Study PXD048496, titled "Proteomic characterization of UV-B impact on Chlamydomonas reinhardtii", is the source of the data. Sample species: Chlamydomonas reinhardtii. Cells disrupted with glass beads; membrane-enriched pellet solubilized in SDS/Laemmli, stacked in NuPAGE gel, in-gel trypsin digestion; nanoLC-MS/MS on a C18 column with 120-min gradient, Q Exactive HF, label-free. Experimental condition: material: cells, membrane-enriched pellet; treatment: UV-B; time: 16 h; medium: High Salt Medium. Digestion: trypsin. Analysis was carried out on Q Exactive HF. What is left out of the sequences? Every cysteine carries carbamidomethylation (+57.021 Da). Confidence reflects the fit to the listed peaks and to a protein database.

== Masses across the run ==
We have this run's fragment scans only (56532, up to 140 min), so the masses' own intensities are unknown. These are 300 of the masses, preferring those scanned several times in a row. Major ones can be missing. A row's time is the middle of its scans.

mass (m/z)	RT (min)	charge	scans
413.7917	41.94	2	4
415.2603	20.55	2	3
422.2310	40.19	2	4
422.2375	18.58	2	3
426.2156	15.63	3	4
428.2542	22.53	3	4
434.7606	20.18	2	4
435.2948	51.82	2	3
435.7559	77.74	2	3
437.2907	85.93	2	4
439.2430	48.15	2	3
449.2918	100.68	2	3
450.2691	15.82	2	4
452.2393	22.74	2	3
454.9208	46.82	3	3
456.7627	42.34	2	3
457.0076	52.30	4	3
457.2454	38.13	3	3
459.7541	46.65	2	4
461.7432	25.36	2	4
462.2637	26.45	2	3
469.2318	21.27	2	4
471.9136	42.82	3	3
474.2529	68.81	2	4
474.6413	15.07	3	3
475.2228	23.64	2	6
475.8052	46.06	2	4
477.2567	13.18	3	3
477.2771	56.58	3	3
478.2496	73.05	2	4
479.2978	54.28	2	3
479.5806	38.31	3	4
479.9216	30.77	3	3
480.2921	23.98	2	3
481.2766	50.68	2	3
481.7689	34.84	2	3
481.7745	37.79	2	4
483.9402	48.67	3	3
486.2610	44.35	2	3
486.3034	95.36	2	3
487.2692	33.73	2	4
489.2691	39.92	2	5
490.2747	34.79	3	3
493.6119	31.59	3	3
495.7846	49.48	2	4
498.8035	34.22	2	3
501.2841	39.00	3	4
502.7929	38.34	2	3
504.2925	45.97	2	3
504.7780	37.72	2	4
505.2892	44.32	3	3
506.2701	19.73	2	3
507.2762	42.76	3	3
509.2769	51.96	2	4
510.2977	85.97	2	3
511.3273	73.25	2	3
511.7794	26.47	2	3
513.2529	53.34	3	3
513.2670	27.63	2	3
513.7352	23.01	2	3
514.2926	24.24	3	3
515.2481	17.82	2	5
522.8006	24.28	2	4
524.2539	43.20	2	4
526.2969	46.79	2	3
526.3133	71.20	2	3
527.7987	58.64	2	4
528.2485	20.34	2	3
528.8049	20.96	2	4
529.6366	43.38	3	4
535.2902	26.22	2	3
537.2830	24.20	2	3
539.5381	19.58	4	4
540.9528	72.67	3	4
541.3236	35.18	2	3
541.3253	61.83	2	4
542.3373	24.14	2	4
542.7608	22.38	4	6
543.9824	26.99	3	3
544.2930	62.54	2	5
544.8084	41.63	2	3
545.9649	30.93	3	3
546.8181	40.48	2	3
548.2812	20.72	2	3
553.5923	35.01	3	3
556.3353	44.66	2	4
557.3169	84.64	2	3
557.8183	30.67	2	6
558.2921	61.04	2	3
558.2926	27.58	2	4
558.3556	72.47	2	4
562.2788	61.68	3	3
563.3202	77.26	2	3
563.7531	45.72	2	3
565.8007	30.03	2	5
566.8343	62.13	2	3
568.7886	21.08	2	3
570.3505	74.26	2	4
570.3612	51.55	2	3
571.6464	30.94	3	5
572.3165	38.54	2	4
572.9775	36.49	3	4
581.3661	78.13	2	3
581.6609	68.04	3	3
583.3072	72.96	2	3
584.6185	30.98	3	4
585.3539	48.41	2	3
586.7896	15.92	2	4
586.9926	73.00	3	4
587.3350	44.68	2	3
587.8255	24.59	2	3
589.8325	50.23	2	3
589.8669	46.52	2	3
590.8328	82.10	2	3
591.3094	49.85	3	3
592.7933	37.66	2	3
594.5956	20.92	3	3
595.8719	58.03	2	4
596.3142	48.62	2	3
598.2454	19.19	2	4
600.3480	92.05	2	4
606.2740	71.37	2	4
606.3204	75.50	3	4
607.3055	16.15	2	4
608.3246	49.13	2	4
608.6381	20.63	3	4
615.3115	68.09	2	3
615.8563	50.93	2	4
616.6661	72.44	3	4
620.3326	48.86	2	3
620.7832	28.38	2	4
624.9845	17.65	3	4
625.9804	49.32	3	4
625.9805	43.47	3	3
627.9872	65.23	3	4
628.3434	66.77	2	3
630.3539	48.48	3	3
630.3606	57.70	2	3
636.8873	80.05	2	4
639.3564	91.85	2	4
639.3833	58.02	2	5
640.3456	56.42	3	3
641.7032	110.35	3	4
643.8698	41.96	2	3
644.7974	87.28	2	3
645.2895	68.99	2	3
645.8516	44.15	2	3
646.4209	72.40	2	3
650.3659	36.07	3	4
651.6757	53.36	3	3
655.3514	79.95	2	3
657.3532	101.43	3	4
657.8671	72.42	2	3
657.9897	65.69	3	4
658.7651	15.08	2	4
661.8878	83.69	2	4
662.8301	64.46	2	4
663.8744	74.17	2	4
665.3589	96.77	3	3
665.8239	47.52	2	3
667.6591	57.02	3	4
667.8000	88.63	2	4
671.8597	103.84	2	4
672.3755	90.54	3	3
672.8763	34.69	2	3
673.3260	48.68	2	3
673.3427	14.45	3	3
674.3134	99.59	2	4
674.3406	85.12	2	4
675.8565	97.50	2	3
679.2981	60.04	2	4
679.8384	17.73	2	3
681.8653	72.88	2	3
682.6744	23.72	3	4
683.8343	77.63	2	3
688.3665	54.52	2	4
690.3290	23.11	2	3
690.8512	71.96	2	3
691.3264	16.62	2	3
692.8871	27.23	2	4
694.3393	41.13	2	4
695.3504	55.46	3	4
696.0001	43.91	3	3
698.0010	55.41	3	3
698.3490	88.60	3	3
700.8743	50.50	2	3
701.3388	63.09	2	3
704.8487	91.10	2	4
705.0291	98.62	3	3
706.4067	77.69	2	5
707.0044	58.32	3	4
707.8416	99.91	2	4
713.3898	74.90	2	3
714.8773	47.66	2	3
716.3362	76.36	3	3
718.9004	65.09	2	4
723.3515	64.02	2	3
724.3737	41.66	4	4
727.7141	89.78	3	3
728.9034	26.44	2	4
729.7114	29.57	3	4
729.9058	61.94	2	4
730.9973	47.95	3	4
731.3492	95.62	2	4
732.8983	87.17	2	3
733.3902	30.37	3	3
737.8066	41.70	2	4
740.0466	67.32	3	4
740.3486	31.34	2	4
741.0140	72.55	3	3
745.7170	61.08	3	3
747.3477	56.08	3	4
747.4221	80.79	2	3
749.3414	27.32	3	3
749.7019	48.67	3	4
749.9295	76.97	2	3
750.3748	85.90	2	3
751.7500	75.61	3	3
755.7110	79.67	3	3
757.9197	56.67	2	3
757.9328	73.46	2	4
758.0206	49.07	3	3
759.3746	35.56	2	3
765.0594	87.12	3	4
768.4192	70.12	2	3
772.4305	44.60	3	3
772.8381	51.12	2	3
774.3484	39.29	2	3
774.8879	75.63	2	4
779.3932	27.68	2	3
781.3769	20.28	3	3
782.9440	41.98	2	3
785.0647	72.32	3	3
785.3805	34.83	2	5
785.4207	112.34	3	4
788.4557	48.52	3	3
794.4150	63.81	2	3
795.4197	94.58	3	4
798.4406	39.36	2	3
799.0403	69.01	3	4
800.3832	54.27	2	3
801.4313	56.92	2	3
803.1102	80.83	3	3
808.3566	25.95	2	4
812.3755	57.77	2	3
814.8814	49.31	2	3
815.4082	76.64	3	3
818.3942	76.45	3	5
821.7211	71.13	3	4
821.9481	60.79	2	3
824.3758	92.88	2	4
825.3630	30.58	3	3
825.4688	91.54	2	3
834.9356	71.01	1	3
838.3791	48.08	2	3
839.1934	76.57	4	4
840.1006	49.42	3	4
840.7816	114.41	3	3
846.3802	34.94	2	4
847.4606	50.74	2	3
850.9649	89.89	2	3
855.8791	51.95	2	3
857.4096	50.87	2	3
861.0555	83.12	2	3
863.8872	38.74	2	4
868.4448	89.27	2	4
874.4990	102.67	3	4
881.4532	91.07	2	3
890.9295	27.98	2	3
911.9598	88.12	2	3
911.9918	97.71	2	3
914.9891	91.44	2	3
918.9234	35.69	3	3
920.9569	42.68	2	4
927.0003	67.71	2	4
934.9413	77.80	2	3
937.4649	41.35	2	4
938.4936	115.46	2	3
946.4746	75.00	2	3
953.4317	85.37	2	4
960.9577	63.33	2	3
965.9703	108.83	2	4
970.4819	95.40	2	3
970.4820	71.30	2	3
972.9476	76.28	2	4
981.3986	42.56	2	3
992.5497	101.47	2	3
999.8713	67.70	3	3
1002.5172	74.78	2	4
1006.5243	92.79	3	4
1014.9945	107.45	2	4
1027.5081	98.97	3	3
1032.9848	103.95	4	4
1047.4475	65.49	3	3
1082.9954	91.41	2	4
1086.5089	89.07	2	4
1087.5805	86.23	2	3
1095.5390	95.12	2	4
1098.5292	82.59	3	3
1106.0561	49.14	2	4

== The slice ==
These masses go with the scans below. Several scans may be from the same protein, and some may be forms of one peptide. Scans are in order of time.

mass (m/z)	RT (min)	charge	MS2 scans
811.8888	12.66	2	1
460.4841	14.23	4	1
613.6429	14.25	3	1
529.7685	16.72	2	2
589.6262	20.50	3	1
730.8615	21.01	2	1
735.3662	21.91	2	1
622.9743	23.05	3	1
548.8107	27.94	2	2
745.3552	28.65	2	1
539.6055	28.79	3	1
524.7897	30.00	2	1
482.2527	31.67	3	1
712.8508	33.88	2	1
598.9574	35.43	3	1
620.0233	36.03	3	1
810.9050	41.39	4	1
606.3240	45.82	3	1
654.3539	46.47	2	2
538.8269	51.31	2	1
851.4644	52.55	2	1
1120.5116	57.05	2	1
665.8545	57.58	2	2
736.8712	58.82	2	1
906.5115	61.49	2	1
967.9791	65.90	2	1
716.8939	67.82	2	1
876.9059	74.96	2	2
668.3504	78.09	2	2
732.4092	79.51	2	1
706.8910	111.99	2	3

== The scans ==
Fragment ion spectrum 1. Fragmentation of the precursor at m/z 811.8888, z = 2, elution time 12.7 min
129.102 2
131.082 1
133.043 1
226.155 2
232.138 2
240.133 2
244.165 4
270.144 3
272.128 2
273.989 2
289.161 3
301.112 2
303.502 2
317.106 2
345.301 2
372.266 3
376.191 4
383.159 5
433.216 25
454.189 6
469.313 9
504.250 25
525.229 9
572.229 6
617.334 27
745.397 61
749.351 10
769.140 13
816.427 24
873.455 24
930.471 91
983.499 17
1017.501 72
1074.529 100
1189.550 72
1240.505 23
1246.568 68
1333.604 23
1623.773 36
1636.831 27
Explained peaks:
m/z 244.165: y2
m/z 372.266: y3
m/z 469.313: y4
m/z 383.159: b4
m/z 454.189: b5
m/z 525.229: b6
m/z 129.102: y1-H2O
m/z 226.155: y2-H2O
Proposed sequence: (-17.03)-QAAEAAAAQEDDPKPK [90%]
Protein: ubiquitinyl hydrolase 1 (CHLRE_14g629300v5, A0A2K3CYM2)

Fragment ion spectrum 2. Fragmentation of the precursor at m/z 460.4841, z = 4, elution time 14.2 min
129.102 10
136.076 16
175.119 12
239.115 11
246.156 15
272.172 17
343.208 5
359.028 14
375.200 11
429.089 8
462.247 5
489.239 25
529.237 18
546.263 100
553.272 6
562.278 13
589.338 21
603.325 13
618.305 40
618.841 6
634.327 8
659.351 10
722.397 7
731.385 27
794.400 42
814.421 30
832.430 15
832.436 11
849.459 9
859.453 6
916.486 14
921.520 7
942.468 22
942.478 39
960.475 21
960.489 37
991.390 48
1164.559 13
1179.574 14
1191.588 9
Explained peaks:
m/z 175.119: y1
m/z 246.156: y2
m/z 375.200: y3
m/z 489.239: y4
m/z 546.263: y5
m/z 659.351: y6
m/z 239.115: b2
m/z 618.305: b5
m/z 731.385: b6
m/z 832.430: b7
m/z 960.489: b8
m/z 562.278: b9(2+)
m/z 529.237: y5-NH3
m/z 814.421: b7-H2O
m/z 942.478: b8-H2O
m/z 553.272: b9-H2O(2+)
m/z 136.076: imm Y
Proposed sequence: THIEHITQYGIGNEAR [99%]
Protein: Glutamine synthetase, chloroplastic (GLN2, Q42689)

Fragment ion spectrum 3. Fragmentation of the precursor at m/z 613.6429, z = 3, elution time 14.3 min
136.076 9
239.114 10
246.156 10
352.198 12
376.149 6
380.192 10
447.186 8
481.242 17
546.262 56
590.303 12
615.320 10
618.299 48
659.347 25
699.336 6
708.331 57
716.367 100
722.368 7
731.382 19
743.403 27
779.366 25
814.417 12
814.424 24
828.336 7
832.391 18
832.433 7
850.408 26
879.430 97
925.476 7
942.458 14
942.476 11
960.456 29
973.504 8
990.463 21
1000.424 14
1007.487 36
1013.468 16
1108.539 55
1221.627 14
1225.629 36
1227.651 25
The same neutral mass as scan 2, at another charge and at about the same time. Recurring here: that scan's b2, b5, b6, b7, y2, y5 and y6.
Explained peaks:
m/z 246.156: y2
m/z 546.262: y5
m/z 659.347: y6
m/z 716.367: y7
m/z 879.430: y8
m/z 1007.487: y9
m/z 1108.539: y10
m/z 1221.627: y11
m/z 239.114: b2
m/z 352.198: b3
m/z 481.242: b4
m/z 618.299: b5
m/z 731.382: b6
m/z 832.433: b7
m/z 699.336: y7-NH3
m/z 990.463: y9-NH3
m/z 814.417: b7-H2O
m/z 942.476: b8-H2O
m/z 590.303: a5
m/z 380.192: int(HIE)
m/z 136.076: imm Y
Proposed sequence: THIEHITQYGIGNEAR [99%]
Protein: Glutamine synthetase, chloroplastic (GLN2, Q42689)

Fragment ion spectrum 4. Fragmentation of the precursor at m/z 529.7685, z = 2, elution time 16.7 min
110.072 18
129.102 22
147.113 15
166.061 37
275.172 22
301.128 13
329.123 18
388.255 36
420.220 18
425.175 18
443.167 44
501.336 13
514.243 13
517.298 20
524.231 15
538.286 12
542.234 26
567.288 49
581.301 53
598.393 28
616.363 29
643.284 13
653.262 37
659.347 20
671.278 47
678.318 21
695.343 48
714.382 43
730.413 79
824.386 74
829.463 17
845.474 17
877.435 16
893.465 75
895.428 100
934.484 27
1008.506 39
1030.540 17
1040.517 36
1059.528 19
Explained peaks:
m/z 147.113: y1
m/z 275.172: y3
m/z 388.255: y4
m/z 517.298: y5
m/z 616.363: y6
m/z 730.413: y7
m/z 893.465: y8
m/z 166.061: b1
m/z 329.123: b2
m/z 443.167: b3
m/z 542.234: b4
m/z 671.278: b5
m/z 129.102: y1-H2O
m/z 653.262: b5-H2O
m/z 301.128: a2
m/z 514.243: a4
m/z 643.284: a5
m/z 110.072: imm H
Proposed sequence: (+27.99)-HYNVELGAK [90%]
Protein: 40S ribosomal protein S8 (CHLRE_06g272800v5, A8HVQ1)

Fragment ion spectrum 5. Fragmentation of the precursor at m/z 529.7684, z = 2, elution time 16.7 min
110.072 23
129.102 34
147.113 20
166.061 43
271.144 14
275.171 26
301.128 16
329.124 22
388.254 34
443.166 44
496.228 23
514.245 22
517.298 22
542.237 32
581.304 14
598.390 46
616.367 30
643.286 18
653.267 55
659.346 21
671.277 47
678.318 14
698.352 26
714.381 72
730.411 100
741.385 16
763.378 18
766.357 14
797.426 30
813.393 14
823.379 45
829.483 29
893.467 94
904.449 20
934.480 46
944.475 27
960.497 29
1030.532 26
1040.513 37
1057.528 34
The same precursor as scan 4 and at about the same time. Shared peaks include scan 4's b5, y1, y3, y4, y5, y6, y7 and y8.
Explained peaks:
m/z 147.113: y1
m/z 275.171: y3
m/z 388.254: y4
m/z 517.298: y5
m/z 616.367: y6
m/z 730.411: y7
m/z 893.467: y8
m/z 166.061: b1
m/z 329.124: b2
m/z 443.166: b3
m/z 542.237: b4
m/z 671.277: b5
m/z 129.102: y1-H2O
m/z 653.267: b5-H2O
m/z 766.357: b6-H2O
m/z 823.379: b7-H2O
m/z 301.128: a2
m/z 643.286: a5
m/z 110.072: imm H
Proposed sequence: (+27.99)-HYNVELGAK [90%]
Protein: 40S ribosomal protein S8 (CHLRE_06g272800v5, A8HVQ1)

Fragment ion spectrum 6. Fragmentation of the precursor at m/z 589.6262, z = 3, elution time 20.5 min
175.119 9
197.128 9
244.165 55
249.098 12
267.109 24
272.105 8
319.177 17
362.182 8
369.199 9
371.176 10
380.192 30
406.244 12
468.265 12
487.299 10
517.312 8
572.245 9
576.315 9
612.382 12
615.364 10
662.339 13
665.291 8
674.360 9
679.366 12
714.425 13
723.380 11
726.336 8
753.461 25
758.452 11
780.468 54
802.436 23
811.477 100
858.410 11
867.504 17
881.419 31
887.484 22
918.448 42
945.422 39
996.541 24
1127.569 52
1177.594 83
Explained peaks:
m/z 175.119: y1
m/z 369.199: y3
m/z 468.265: y4
m/z 945.422: y8
m/z 267.109: b2
m/z 380.192: b3
m/z 576.315: b5
m/z 723.380: b6
m/z 679.366: y6-CH4SO
m/z 726.336: y6-NH3
m/z 881.419: y8-CH4SO
m/z 249.098: b2-H2O
m/z 362.182: b3-H2O
Proposed sequence: EHIPVFVSDQM(+15.99)VGHR [99%]
Protein: Small ribosomal subunit protein uS19c (rps19, P59776)

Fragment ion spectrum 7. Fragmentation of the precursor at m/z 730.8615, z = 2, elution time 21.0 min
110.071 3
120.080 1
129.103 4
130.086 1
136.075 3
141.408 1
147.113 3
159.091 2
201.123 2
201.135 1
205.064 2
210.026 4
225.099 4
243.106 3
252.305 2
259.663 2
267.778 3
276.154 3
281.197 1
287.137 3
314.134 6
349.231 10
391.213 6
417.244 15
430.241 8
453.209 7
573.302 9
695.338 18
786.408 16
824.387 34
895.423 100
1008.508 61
Explained peaks:
m/z 695.338: y6
m/z 824.387: y7
m/z 895.423: y8
m/z 1008.508: y9
m/z 453.209: b4
m/z 201.123: a2
m/z 225.099: int(SH)
m/z 110.071: imm H
m/z 120.080: imm F
Proposed sequence: LDSHLAEQFSTGR [90%]
Protein: 40S ribosomal protein S8 (CHLRE_06g272800v5, A8HVQ1)

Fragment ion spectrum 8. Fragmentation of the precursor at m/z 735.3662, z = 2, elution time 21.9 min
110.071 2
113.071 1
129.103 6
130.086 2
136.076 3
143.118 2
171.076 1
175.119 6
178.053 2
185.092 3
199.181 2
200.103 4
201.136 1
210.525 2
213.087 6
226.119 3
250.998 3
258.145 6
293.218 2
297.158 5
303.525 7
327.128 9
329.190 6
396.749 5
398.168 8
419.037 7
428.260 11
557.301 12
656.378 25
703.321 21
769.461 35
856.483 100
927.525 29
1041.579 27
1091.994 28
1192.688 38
Explained peaks:
m/z 175.119: y1
m/z 329.190: y3
m/z 428.260: y4
m/z 557.301: y5
m/z 656.378: y6
m/z 769.461: y7
m/z 856.483: y8
m/z 927.525: y9
m/z 1041.579: y10
m/z 185.092: int(DP-CO)
m/z 213.087: int(DP)
m/z 327.128: int(PDN)
m/z 398.168: int(PDNA)
Proposed sequence: TDPDNASLVEVGPR [99%]
Protein: Brix domain-containing protein (CHLRE_02g095400v5, A0A2K3E1Y3)

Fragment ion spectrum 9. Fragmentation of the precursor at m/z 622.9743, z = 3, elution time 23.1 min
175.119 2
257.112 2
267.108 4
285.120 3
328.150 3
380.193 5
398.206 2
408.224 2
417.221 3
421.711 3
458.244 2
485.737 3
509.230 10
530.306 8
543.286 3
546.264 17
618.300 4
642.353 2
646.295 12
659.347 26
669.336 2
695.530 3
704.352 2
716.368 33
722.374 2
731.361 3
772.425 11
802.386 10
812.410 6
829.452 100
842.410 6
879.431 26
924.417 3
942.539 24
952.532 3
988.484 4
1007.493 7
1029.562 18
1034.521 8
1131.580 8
Relative to scan 2, the neutral mass is about 27.99 Da heavier. Recurring here: that scan's y1, y5 and y6. Shifted by that mass: scan 2's b2 to 267.108, b5 to 646.295, b8 to 988.484.
Explained peaks:
m/z 175.119: y1
m/z 546.264: y5
m/z 659.347: y6
m/z 716.368: y7
m/z 879.431: y8
m/z 1007.493: y9
m/z 267.108: b2
m/z 380.193: b3
m/z 509.230: b4
m/z 646.295: b5
m/z 988.484: b8
m/z 842.410: b7-H2O
m/z 421.711: b7-H2O(2+)
m/z 485.737: b8-H2O(2+)
m/z 802.386: b14-H2O(2+)
m/z 618.300: a5
Proposed sequence: (+27.99)-THIEHITQYGIGNEAR [85%]; else another sequence or form [15%]
Protein: Glutamine synthetase, chloroplastic (GLN2, Q42689)

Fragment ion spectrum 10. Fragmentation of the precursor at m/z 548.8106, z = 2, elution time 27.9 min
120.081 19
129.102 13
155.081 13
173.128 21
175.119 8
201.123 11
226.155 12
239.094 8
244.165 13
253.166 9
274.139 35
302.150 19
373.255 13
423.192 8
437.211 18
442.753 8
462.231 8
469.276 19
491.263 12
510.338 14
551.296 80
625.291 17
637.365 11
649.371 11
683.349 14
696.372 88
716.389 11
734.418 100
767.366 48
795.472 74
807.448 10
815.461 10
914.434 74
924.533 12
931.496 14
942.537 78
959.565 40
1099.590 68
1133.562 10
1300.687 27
Explained peaks:
m/z 510.338: y4
m/z 795.472: y7
m/z 942.537: y8
m/z 155.081: b2
m/z 302.150: b3
m/z 129.102: y1-H2O
m/z 924.533: y8-H2O
m/z 437.211: int(ADHL)
m/z 120.081: imm F
Proposed sequence: GPFVADHLLK [90%]
Protein: Small ribosomal subunit protein uS19c (rps19, P59776)

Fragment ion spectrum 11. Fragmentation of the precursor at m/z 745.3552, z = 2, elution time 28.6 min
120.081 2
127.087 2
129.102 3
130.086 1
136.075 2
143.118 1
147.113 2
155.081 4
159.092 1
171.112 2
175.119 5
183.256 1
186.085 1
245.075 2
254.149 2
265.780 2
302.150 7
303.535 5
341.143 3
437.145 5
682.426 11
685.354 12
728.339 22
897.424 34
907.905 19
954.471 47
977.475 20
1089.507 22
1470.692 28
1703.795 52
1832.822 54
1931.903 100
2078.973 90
Explained peaks: none
Proposed sequence: no peptide assigned

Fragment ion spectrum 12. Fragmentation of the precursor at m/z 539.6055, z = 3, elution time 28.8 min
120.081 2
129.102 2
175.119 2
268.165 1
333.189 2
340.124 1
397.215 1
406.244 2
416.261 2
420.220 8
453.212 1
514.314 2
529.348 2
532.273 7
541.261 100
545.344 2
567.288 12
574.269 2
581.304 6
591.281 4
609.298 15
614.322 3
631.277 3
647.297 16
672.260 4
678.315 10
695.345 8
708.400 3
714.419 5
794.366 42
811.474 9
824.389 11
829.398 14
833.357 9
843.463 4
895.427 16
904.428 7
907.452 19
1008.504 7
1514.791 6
Compared with scan 7, this peptide measures about 156.09 Da heavier. The peaks in common include scan 7's y6, y7, y8 and y9. Shifted by that mass: scan 7's b4 to 609.298 (b5 here).
Explained peaks:
m/z 175.119: y1
m/z 333.189: y3
m/z 420.220: y4
m/z 567.288: y5
m/z 695.345: y6
m/z 824.389: y7
m/z 895.427: y8
m/z 1008.504: y9
m/z 609.298: b5
m/z 397.215: b7(2+)
m/z 678.315: y6-NH3
m/z 129.102: a1
m/z 581.304: a5
m/z 340.124: int(DSH)
m/z 453.212: int(LDSH)
m/z 120.081: imm F
Proposed sequence: (+27.99)-KLDSHLAEQFSTGR [70%]; else another sequence or form [30%]
Protein: 40S ribosomal protein S8 (CHLRE_06g272800v5, A8HVQ1), if the peptide is right

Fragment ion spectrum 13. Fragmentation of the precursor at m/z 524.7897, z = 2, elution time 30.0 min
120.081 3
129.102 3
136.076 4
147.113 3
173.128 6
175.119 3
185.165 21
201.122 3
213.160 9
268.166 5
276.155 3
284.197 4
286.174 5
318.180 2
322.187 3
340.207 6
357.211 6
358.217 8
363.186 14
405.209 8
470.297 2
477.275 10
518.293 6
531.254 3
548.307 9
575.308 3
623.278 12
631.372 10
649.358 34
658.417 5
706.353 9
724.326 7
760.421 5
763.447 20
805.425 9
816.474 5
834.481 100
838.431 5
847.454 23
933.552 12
Explained peaks:
m/z 147.113: y1
m/z 318.180: y4
m/z 405.209: y5
m/z 518.293: y6
m/z 631.372: y7
m/z 760.421: y8
m/z 847.454: y9
m/z 201.122: b2
m/z 129.102: y1-H2O
m/z 173.128: a2
Proposed sequence: SLSELISGGGK selected as M+1 [99%]
Protein: Uncharacterized protein (CHLRE_02g114450v5, A8I2V7)

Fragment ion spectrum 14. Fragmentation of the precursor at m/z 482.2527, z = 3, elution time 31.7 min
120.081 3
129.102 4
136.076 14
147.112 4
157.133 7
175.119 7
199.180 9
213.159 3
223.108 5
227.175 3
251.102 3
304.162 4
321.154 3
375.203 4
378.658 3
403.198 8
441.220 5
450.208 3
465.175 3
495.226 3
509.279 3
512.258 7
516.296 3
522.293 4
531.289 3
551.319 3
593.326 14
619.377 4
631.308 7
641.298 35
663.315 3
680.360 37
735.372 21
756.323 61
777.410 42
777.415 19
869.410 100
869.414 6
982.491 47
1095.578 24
Explained peaks:
m/z 175.119: y1
m/z 304.162: y2
m/z 441.220: y3
m/z 512.258: y4
m/z 641.298: y5
m/z 321.154: y5(2+)
m/z 756.323: y6
m/z 869.410: y7
m/z 982.491: y8
m/z 1095.578: y9
m/z 251.102: b2
m/z 495.226: y4-NH3
m/z 223.108: a2
m/z 199.180: int(II-CO)
m/z 213.159: int(VI)
m/z 227.175: int(II)
m/z 136.076: imm Y
Proposed sequence: YSVIILDEAHER [99%]
Protein: RNA helicase (CHLRE_03g182950v5, A0A2K3DXU4)

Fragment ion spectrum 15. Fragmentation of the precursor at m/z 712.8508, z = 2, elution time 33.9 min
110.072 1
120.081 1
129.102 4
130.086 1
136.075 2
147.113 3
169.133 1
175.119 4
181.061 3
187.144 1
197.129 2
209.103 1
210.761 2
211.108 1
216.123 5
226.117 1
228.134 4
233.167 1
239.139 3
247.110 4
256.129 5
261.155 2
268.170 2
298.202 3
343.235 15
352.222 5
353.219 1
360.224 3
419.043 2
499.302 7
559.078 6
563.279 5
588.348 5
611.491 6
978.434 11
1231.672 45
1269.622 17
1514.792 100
Explained peaks: none
Proposed sequence: unknown

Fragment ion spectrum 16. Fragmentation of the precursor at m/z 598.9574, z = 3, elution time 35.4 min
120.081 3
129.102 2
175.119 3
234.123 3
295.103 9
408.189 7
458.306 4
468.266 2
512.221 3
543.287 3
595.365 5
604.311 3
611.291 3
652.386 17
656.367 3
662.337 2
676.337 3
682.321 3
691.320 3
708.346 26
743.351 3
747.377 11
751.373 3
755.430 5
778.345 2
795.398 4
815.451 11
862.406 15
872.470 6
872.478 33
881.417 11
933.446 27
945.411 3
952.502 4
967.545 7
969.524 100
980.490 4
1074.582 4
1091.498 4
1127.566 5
Explained peaks:
m/z 175.119: y1
m/z 468.266: y4
m/z 743.351: y6
m/z 945.411: y8
m/z 295.103: b2
m/z 408.189: b3
m/z 604.311: b5
m/z 751.373: b6
m/z 881.417: y8-CH4SO
m/z 980.490: y9-CH4SO
m/z 120.081: imm F
Proposed sequence: (+27.99)-EHIPVFVSDQM(+15.99)VGHR [40%]; else another sequence or form [60%]
Protein: Small ribosomal subunit protein uS19c (rps19, P59776), if the peptide is right

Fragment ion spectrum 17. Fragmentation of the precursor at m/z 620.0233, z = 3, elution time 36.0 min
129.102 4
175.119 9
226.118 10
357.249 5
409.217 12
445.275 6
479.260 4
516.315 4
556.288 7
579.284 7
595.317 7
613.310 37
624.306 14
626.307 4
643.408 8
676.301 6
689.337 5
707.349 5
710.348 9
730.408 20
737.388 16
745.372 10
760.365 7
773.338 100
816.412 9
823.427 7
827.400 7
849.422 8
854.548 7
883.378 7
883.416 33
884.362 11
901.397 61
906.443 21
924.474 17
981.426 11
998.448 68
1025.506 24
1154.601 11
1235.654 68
Explained peaks:
m/z 445.275: y4
m/z 643.408: y6
m/z 579.284: b6
m/z 707.349: b7
m/z 849.422: b9
m/z 906.443: b10
m/z 129.102: y1-H2O
m/z 689.337: b7-H2O
m/z 760.365: b8-H2O
Proposed sequence: EAVAHAQAAGVPIVVAINK [90%]
Protein: Translation initiation factor IF-2, chloroplastic (CHLRE_07g341850v5, A0A2K3DKN2)

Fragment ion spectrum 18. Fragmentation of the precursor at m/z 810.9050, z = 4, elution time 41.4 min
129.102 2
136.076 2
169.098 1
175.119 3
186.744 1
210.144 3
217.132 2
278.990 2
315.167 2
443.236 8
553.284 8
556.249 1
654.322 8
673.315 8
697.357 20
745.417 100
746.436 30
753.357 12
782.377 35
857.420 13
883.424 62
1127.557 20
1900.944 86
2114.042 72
Explained peaks:
m/z 175.119: y1
m/z 654.322: y5
m/z 782.377: y7
m/z 883.424: y8
m/z 1127.557: y10
m/z 857.420: b7
m/z 1900.944: b19
m/z 2114.042: b21
m/z 169.098: int(PA)
m/z 136.076: imm Y
Proposed sequence: KLEIDEEPGRPGPAPEGAGVNPFTGATYSQR [60%]; else another sequence or form [40%]
Protein: RNA helicase (CHLRE_03g182950v5, A0A2K3DXU4), if the peptide is right

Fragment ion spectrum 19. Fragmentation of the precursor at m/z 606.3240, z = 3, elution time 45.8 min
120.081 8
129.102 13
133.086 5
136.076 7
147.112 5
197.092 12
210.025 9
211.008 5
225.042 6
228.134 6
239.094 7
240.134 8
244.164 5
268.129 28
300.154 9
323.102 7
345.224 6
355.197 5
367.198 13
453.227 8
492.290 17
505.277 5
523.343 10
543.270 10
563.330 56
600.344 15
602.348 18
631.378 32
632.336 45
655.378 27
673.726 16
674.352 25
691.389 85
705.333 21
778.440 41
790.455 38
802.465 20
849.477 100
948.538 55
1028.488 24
Explained peaks:
m/z 345.224: y3
m/z 492.290: y4
m/z 563.330: y5
m/z 691.389: y6
m/z 790.455: y7
m/z 120.081: imm F
Proposed sequence: LKDPEANTSAVQAFLGR [90%]
Protein: Mitochondrial ribonuclease P catalytic subunit (CHLRE_13g563850v5, A0A2K3CZ39)

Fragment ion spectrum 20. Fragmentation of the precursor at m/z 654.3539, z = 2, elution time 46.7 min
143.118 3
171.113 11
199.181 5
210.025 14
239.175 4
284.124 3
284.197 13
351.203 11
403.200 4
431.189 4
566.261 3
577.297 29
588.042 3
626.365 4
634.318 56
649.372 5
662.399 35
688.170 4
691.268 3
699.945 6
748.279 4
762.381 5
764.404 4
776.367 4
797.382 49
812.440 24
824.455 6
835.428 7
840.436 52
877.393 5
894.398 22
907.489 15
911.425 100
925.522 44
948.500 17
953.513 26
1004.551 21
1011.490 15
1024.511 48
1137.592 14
Explained peaks:
m/z 351.203: y3
m/z 577.297: y5
m/z 634.318: y6
m/z 797.382: y7
m/z 911.425: y8
m/z 1024.511: y9
m/z 1137.592: y10
m/z 171.113: b2
m/z 284.197: b3
m/z 894.398: y8-NH3
m/z 143.118: a2
m/z 284.124: int(GPE)
m/z 431.189: int(GPEF)
Proposed sequence: VALINYGPEFGK [99%]
Protein: Large ribosomal subunit protein eL14 domain-containing protein (CHLRE_17g701200v5, A8IQE3)

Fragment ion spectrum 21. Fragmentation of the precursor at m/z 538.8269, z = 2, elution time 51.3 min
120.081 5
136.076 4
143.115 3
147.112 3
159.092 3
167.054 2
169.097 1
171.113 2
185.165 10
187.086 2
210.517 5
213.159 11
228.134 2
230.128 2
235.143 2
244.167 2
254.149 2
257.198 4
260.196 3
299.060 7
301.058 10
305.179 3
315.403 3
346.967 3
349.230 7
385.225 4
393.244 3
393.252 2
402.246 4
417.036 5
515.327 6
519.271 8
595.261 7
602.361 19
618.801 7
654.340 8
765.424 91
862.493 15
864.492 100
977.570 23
Explained peaks:
m/z 402.246: y3
m/z 515.327: y4
m/z 602.361: y5
m/z 765.424: y6
m/z 864.492: y7
m/z 977.570: y8
m/z 213.159: b2
m/z 185.165: a2
m/z 228.134: int(LN)
m/z 136.076: imm Y
Proposed sequence: VLVYSLLNR [99%]
Protein: Beta-adaptin appendage C-terminal subdomain domain-containing protein (CHLRE_05g234665v5, A0A2K3DSP0)

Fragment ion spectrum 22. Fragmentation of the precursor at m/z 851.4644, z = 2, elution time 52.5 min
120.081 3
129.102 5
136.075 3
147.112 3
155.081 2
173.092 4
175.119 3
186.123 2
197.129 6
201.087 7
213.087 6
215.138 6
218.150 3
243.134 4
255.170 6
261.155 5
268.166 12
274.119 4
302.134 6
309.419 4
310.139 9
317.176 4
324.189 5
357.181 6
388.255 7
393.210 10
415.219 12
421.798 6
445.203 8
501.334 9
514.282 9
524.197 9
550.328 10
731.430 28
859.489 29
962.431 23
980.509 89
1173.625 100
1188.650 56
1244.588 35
Explained peaks:
m/z 147.112: y1
m/z 218.150: y2
m/z 388.255: y4
m/z 501.334: y5
m/z 731.430: y7
m/z 859.489: y8
m/z 1188.650: y11
m/z 215.138: b2
m/z 415.219: b4
m/z 514.282: b5
m/z 129.102: y1-H2O
m/z 197.129: b2-H2O
m/z 268.166: b3-H2O
m/z 302.134: int(TAE)
Proposed sequence: LTAEVDTLQTELAVAK [99%]
Protein: Uncharacterized protein (CHLRE_06g278125v5, A0A2K3DNX1)

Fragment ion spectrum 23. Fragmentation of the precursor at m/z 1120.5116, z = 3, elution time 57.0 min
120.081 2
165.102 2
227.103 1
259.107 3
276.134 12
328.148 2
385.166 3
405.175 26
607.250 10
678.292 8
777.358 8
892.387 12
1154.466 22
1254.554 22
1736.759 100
Explained peaks: none
Proposed sequence: unidentified
Some peaks fit a peptide that may have been co-isolated: FQEVPETGVVFDDVAGCDGAK, 2+, precursor 1120.51. Ions: b2 276.134, b3 405.175, y6 607.250, y7 678.292, y8 777.358, y9 892.387

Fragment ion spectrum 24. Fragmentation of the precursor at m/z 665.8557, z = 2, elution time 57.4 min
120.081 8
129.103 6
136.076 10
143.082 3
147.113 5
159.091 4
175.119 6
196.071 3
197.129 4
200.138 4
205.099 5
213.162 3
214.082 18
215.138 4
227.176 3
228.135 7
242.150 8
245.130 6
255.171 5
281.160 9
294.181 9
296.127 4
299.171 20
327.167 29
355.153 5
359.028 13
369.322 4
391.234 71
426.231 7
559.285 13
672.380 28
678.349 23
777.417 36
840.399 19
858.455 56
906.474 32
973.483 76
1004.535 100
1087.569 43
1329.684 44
Explained peaks:
m/z 147.113: y1
m/z 294.181: y2
m/z 391.234: y3
m/z 678.349: y6
m/z 777.417: y7
m/z 1004.535: y9
m/z 214.082: b2
m/z 327.167: b3
m/z 426.231: b4
m/z 129.103: y1-H2O
m/z 196.071: b2-H2O
m/z 299.171: a3
m/z 200.138: int(VQ-CO)
m/z 213.162: int(IV)
m/z 228.135: int(VQ)
m/z 245.130: int(PF)
m/z 120.081: imm F
Proposed sequence: (+27.99)-NAIVQVDATPFK [85%]; else another sequence or form [15%]
Protein: 40S ribosomal protein S8 (CHLRE_06g272800v5, A8HVQ1)

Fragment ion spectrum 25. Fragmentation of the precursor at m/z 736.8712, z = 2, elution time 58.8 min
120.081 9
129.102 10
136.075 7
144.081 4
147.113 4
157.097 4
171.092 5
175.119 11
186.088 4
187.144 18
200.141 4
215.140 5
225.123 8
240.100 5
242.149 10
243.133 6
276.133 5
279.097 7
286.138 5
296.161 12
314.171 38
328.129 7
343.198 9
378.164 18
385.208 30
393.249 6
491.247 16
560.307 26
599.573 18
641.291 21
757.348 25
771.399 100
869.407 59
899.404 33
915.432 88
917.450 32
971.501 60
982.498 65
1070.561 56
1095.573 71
Compared with scan 14, this peptide measures about 27.99 Da heavier. Shared peaks include that scan's y1, y5, y7, y8 and y9. Moved by the same mass: that scan's b2 to 279.097.
Explained peaks:
m/z 175.119: y1
m/z 641.291: y5
m/z 869.407: y7
m/z 982.498: y8
m/z 1095.573: y9
m/z 279.097: b2
m/z 378.164: b3
m/z 491.247: b4
m/z 136.075: imm Y
Proposed sequence: (+27.99)-YSVIILDEAHER [80%]; else another sequence or form [20%]
Protein: RNA helicase (CHLRE_03g182950v5, A0A2K3DXU4), if the peptide is right

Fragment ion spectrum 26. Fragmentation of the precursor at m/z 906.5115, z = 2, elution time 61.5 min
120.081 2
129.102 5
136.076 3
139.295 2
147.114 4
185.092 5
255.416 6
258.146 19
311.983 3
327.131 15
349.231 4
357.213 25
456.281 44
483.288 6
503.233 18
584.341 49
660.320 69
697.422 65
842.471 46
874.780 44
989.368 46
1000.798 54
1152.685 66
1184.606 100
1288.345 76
Explained peaks:
m/z 660.320: y6
m/z 258.146: b3
m/z 357.213: b4
m/z 456.281: b5
m/z 327.131: int(PDN)
Proposed sequence: SGIVVIDKGALVPDNTTI [60%]; else another sequence or form [40%]
Protein: Glucose-1-phosphate adenylyltransferase (CHLRE_13g567950v5, A0A2K3CZF3), if the peptide is right

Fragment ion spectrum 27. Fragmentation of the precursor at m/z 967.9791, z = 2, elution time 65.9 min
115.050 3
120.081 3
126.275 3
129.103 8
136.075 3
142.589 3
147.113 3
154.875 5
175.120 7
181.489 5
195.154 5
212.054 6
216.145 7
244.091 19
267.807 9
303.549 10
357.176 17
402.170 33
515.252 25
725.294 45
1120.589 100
Explained peaks: none
Proposed sequence: unassigned

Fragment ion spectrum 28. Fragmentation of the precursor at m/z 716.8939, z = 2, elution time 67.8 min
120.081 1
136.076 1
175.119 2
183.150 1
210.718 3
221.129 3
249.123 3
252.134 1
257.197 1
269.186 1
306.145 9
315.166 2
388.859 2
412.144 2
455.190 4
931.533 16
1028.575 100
Explained peaks:
m/z 175.119: y1
m/z 1028.575: y10
m/z 249.123: b2
m/z 306.145: b3
m/z 221.129: a2
m/z 120.081: imm F
Proposed sequence: TFGVPGLGISSLER [90%]
Protein: 2-oxoadipate dioxygenase/decarboxylase (CHLRE_07g342800v5, A0A2K3DKL5)

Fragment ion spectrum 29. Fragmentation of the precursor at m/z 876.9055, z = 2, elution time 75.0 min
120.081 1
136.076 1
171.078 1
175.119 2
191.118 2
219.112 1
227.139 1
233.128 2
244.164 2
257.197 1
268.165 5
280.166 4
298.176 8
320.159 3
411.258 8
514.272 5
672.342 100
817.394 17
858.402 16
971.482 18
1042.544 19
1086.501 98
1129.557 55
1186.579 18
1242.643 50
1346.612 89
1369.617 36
Explained peaks:
m/z 175.119: y1
m/z 817.394: y6
m/z 1086.501: y9
m/z 1346.612: y11
m/z 219.112: b2
m/z 320.159: b3
m/z 191.118: a2
m/z 120.081: imm F
m/z 136.076: imm Y
Proposed sequence: AFTSPYPGDYANFFR [90%]
Protein: MYND-type domain-containing protein (CHLRE_06g298600v5, A0A2K3DQT1)

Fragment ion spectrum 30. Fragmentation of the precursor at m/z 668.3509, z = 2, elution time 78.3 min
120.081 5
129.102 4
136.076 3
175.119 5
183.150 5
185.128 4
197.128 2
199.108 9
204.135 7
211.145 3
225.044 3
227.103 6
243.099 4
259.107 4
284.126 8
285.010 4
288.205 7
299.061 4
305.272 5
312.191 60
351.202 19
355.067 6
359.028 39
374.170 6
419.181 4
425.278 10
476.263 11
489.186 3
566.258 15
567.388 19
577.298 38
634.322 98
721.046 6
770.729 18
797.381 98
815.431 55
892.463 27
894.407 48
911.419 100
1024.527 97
Compared with scan 20, this peptide measures about 27.99 Da heavier. Recurring here: that scan's y3, y5, y6, y7, y8 and y9. Shifted by that mass: that scan's b2 to 199.108, b3 to 312.191.
Explained peaks:
m/z 204.135: y2
m/z 351.202: y3
m/z 577.298: y5
m/z 634.322: y6
m/z 797.381: y7
m/z 911.419: y8
m/z 1024.527: y9
m/z 199.108: b2
m/z 312.191: b3
m/z 425.278: b4
m/z 129.102: y1-H2O
m/z 894.407: y8-NH3
m/z 185.128: int(AL)
m/z 227.103: int(PE)
m/z 284.126: int(GPE)
m/z 374.170: int(PEF)
m/z 120.081: imm F
m/z 136.076: imm Y
Proposed sequence: (+27.99)-VALINYGPEFGK [85%]; else another sequence or form [15%]
Protein: Large ribosomal subunit protein eL14 domain-containing protein (CHLRE_17g701200v5, A8IQE3)

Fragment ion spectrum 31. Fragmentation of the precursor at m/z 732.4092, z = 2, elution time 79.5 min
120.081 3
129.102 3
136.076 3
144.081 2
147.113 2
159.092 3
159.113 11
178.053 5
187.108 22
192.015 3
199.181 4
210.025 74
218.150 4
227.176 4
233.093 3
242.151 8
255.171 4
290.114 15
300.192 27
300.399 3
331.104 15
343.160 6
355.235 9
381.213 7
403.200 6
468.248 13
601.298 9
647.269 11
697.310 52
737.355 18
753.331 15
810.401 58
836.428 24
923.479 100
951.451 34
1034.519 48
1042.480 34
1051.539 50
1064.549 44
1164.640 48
Explained peaks:
m/z 147.113: y1
m/z 218.150: y2
m/z 381.213: y3
m/z 468.248: y4
m/z 697.310: y6
m/z 810.401: y7
m/z 923.479: y8
m/z 1051.539: y9
m/z 1164.640: y10
m/z 187.108: b2
m/z 300.192: b3
m/z 129.102: y1-H2O
m/z 1034.519: y9-NH3
m/z 159.113: a2
m/z 199.181: int(LL-CO)
m/z 227.176: int(LL)
m/z 242.151: int(LQ)
m/z 343.160: int(LND)
m/z 355.235: int(LLQ)
m/z 136.076: imm Y
Proposed sequence: SVLLQLLNDSYAK [99%]
Protein: Glucose-1-phosphate adenylyltransferase (CHLRE_13g567950v5, A0A2K3CZF3)

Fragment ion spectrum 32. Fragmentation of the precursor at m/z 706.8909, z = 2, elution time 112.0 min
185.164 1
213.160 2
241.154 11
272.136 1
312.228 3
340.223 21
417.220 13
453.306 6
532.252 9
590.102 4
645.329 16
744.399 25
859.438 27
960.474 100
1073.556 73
Explained peaks:
m/z 417.220: y3
m/z 532.252: y4
m/z 645.329: y5
m/z 744.399: y6
m/z 960.474: y8
m/z 1073.556: y9
m/z 241.154: b2
m/z 340.223: b3
m/z 453.306: b4
m/z 272.136: y2-NH3
m/z 213.160: a2
m/z 312.228: a3
Proposed sequence: (+27.99)-LVVITDVIDQNR [90%]
Protein: Large ribosomal subunit protein eL14 domain-containing protein (CHLRE_17g701200v5, A8IQE3)

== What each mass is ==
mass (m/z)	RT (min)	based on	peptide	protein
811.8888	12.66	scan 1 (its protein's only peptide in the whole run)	(-17.03)-QAAEAAAAQEDDPKPK	ubiquitinyl hydrolase 1 (A0A2K3CYM2) (rests on one peptide)
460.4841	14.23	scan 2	THIEHITQYGIGNEAR	GLN2
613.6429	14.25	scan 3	THIEHITQYGIGNEAR	GLN2
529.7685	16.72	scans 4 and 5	(+27.99)-HYNVELGAK	40S ribosomal protein S8 (A8HVQ1)
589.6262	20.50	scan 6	EHIPVFVSDQM(+15.99)VGHR	rps19
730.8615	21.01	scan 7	LDSHLAEQFSTGR	40S ribosomal protein S8 (A8HVQ1)
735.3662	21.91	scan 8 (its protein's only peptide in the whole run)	TDPDNASLVEVGPR	Brix domain-containing protein (A0A2K3E1Y3) (rests on one peptide)
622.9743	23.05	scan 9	(+27.99)-THIEHITQYGIGNEAR	GLN2
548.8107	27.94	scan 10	GPFVADHLLK	rps19
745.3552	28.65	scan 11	no label	-
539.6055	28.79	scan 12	(+27.99)-KLDSHLAEQFSTGR (uncertain)	40S ribosomal protein S8 (A8HVQ1), if the peptide is right
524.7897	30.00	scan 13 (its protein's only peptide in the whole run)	SLSELISGGGK selected as M+1	Uncharacterized protein (A8I2V7) (rests on one peptide)
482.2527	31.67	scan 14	YSVIILDEAHER	RNA helicase (A0A2K3DXU4)
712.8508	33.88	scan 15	no label	-
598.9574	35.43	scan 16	(+27.99)-EHIPVFVSDQM(+15.99)VGHR (only a guess)	rps19, if the peptide is right
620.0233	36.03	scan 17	EAVAHAQAAGVPIVVAINK	Translation initiation factor IF-2, chloroplastic (A0A2K3DKN2)
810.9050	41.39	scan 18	KLEIDEEPGRPGPAPEGAGVNPFTGATYSQR (uncertain)	RNA helicase (A0A2K3DXU4), if the peptide is right
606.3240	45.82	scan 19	LKDPEANTSAVQAFLGR	Mitochondrial ribonuclease P catalytic subunit (A0A2K3CZ39)
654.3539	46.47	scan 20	VALINYGPEFGK	Large ribosomal subunit protein eL14 domain-containing protein (A8IQE3)
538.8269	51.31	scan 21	VLVYSLLNR	Beta-adaptin appendage C-terminal subdomain domain-containing protein (A0A2K3DSP0)
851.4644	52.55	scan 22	LTAEVDTLQTELAVAK	Uncharacterized protein (A0A2K3DNX1)
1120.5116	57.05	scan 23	no label	-
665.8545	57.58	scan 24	(+27.99)-NAIVQVDATPFK	40S ribosomal protein S8 (A8HVQ1)
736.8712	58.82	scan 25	(+27.99)-YSVIILDEAHER (uncertain)	RNA helicase (A0A2K3DXU4), if the peptide is right
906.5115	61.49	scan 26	SGIVVIDKGALVPDNTTI (uncertain)	Glucose-1-phosphate adenylyltransferase (A0A2K3CZF3), if the peptide is right
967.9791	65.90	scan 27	no label	-
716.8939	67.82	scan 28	TFGVPGLGISSLER	2-oxoadipate dioxygenase/decarboxylase (A0A2K3DKL5)
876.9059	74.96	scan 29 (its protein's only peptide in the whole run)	AFTSPYPGDYANFFR	MYND-type domain-containing protein (A0A2K3DQT1) (rests on one peptide)
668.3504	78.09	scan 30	(+27.99)-VALINYGPEFGK	Large ribosomal subunit protein eL14 domain-containing protein (A8IQE3)
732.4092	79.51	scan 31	SVLLQLLNDSYAK	Glucose-1-phosphate adenylyltransferase (A0A2K3CZF3)
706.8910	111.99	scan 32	(+27.99)-LVVITDVIDQNR	Large ribosomal subunit protein eL14 domain-containing protein (A8IQE3)

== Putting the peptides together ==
- Scans 4, 5, 7 and 24: 3 peptides of 40S ribosomal protein S8 (CHLRE_06g272800v5, A8HVQ1). These scans cover residues 100-111, 117-125 and 156-168 of its 208 residues. Scan 12 may belong here too.
- Scans 6 and 10: 2 peptides of Small ribosomal subunit protein uS19c (rps19, P59776). These scans cover residues 8-17 and 56-70 of its 92 residues. Scan 16 may belong here too.
- Scans 20, 30 and 32: 2 peptides of Large ribosomal subunit protein eL14 domain-containing protein (CHLRE_17g701200v5, A8IQE3). These scans cover residues 12-35 of its 137 residues.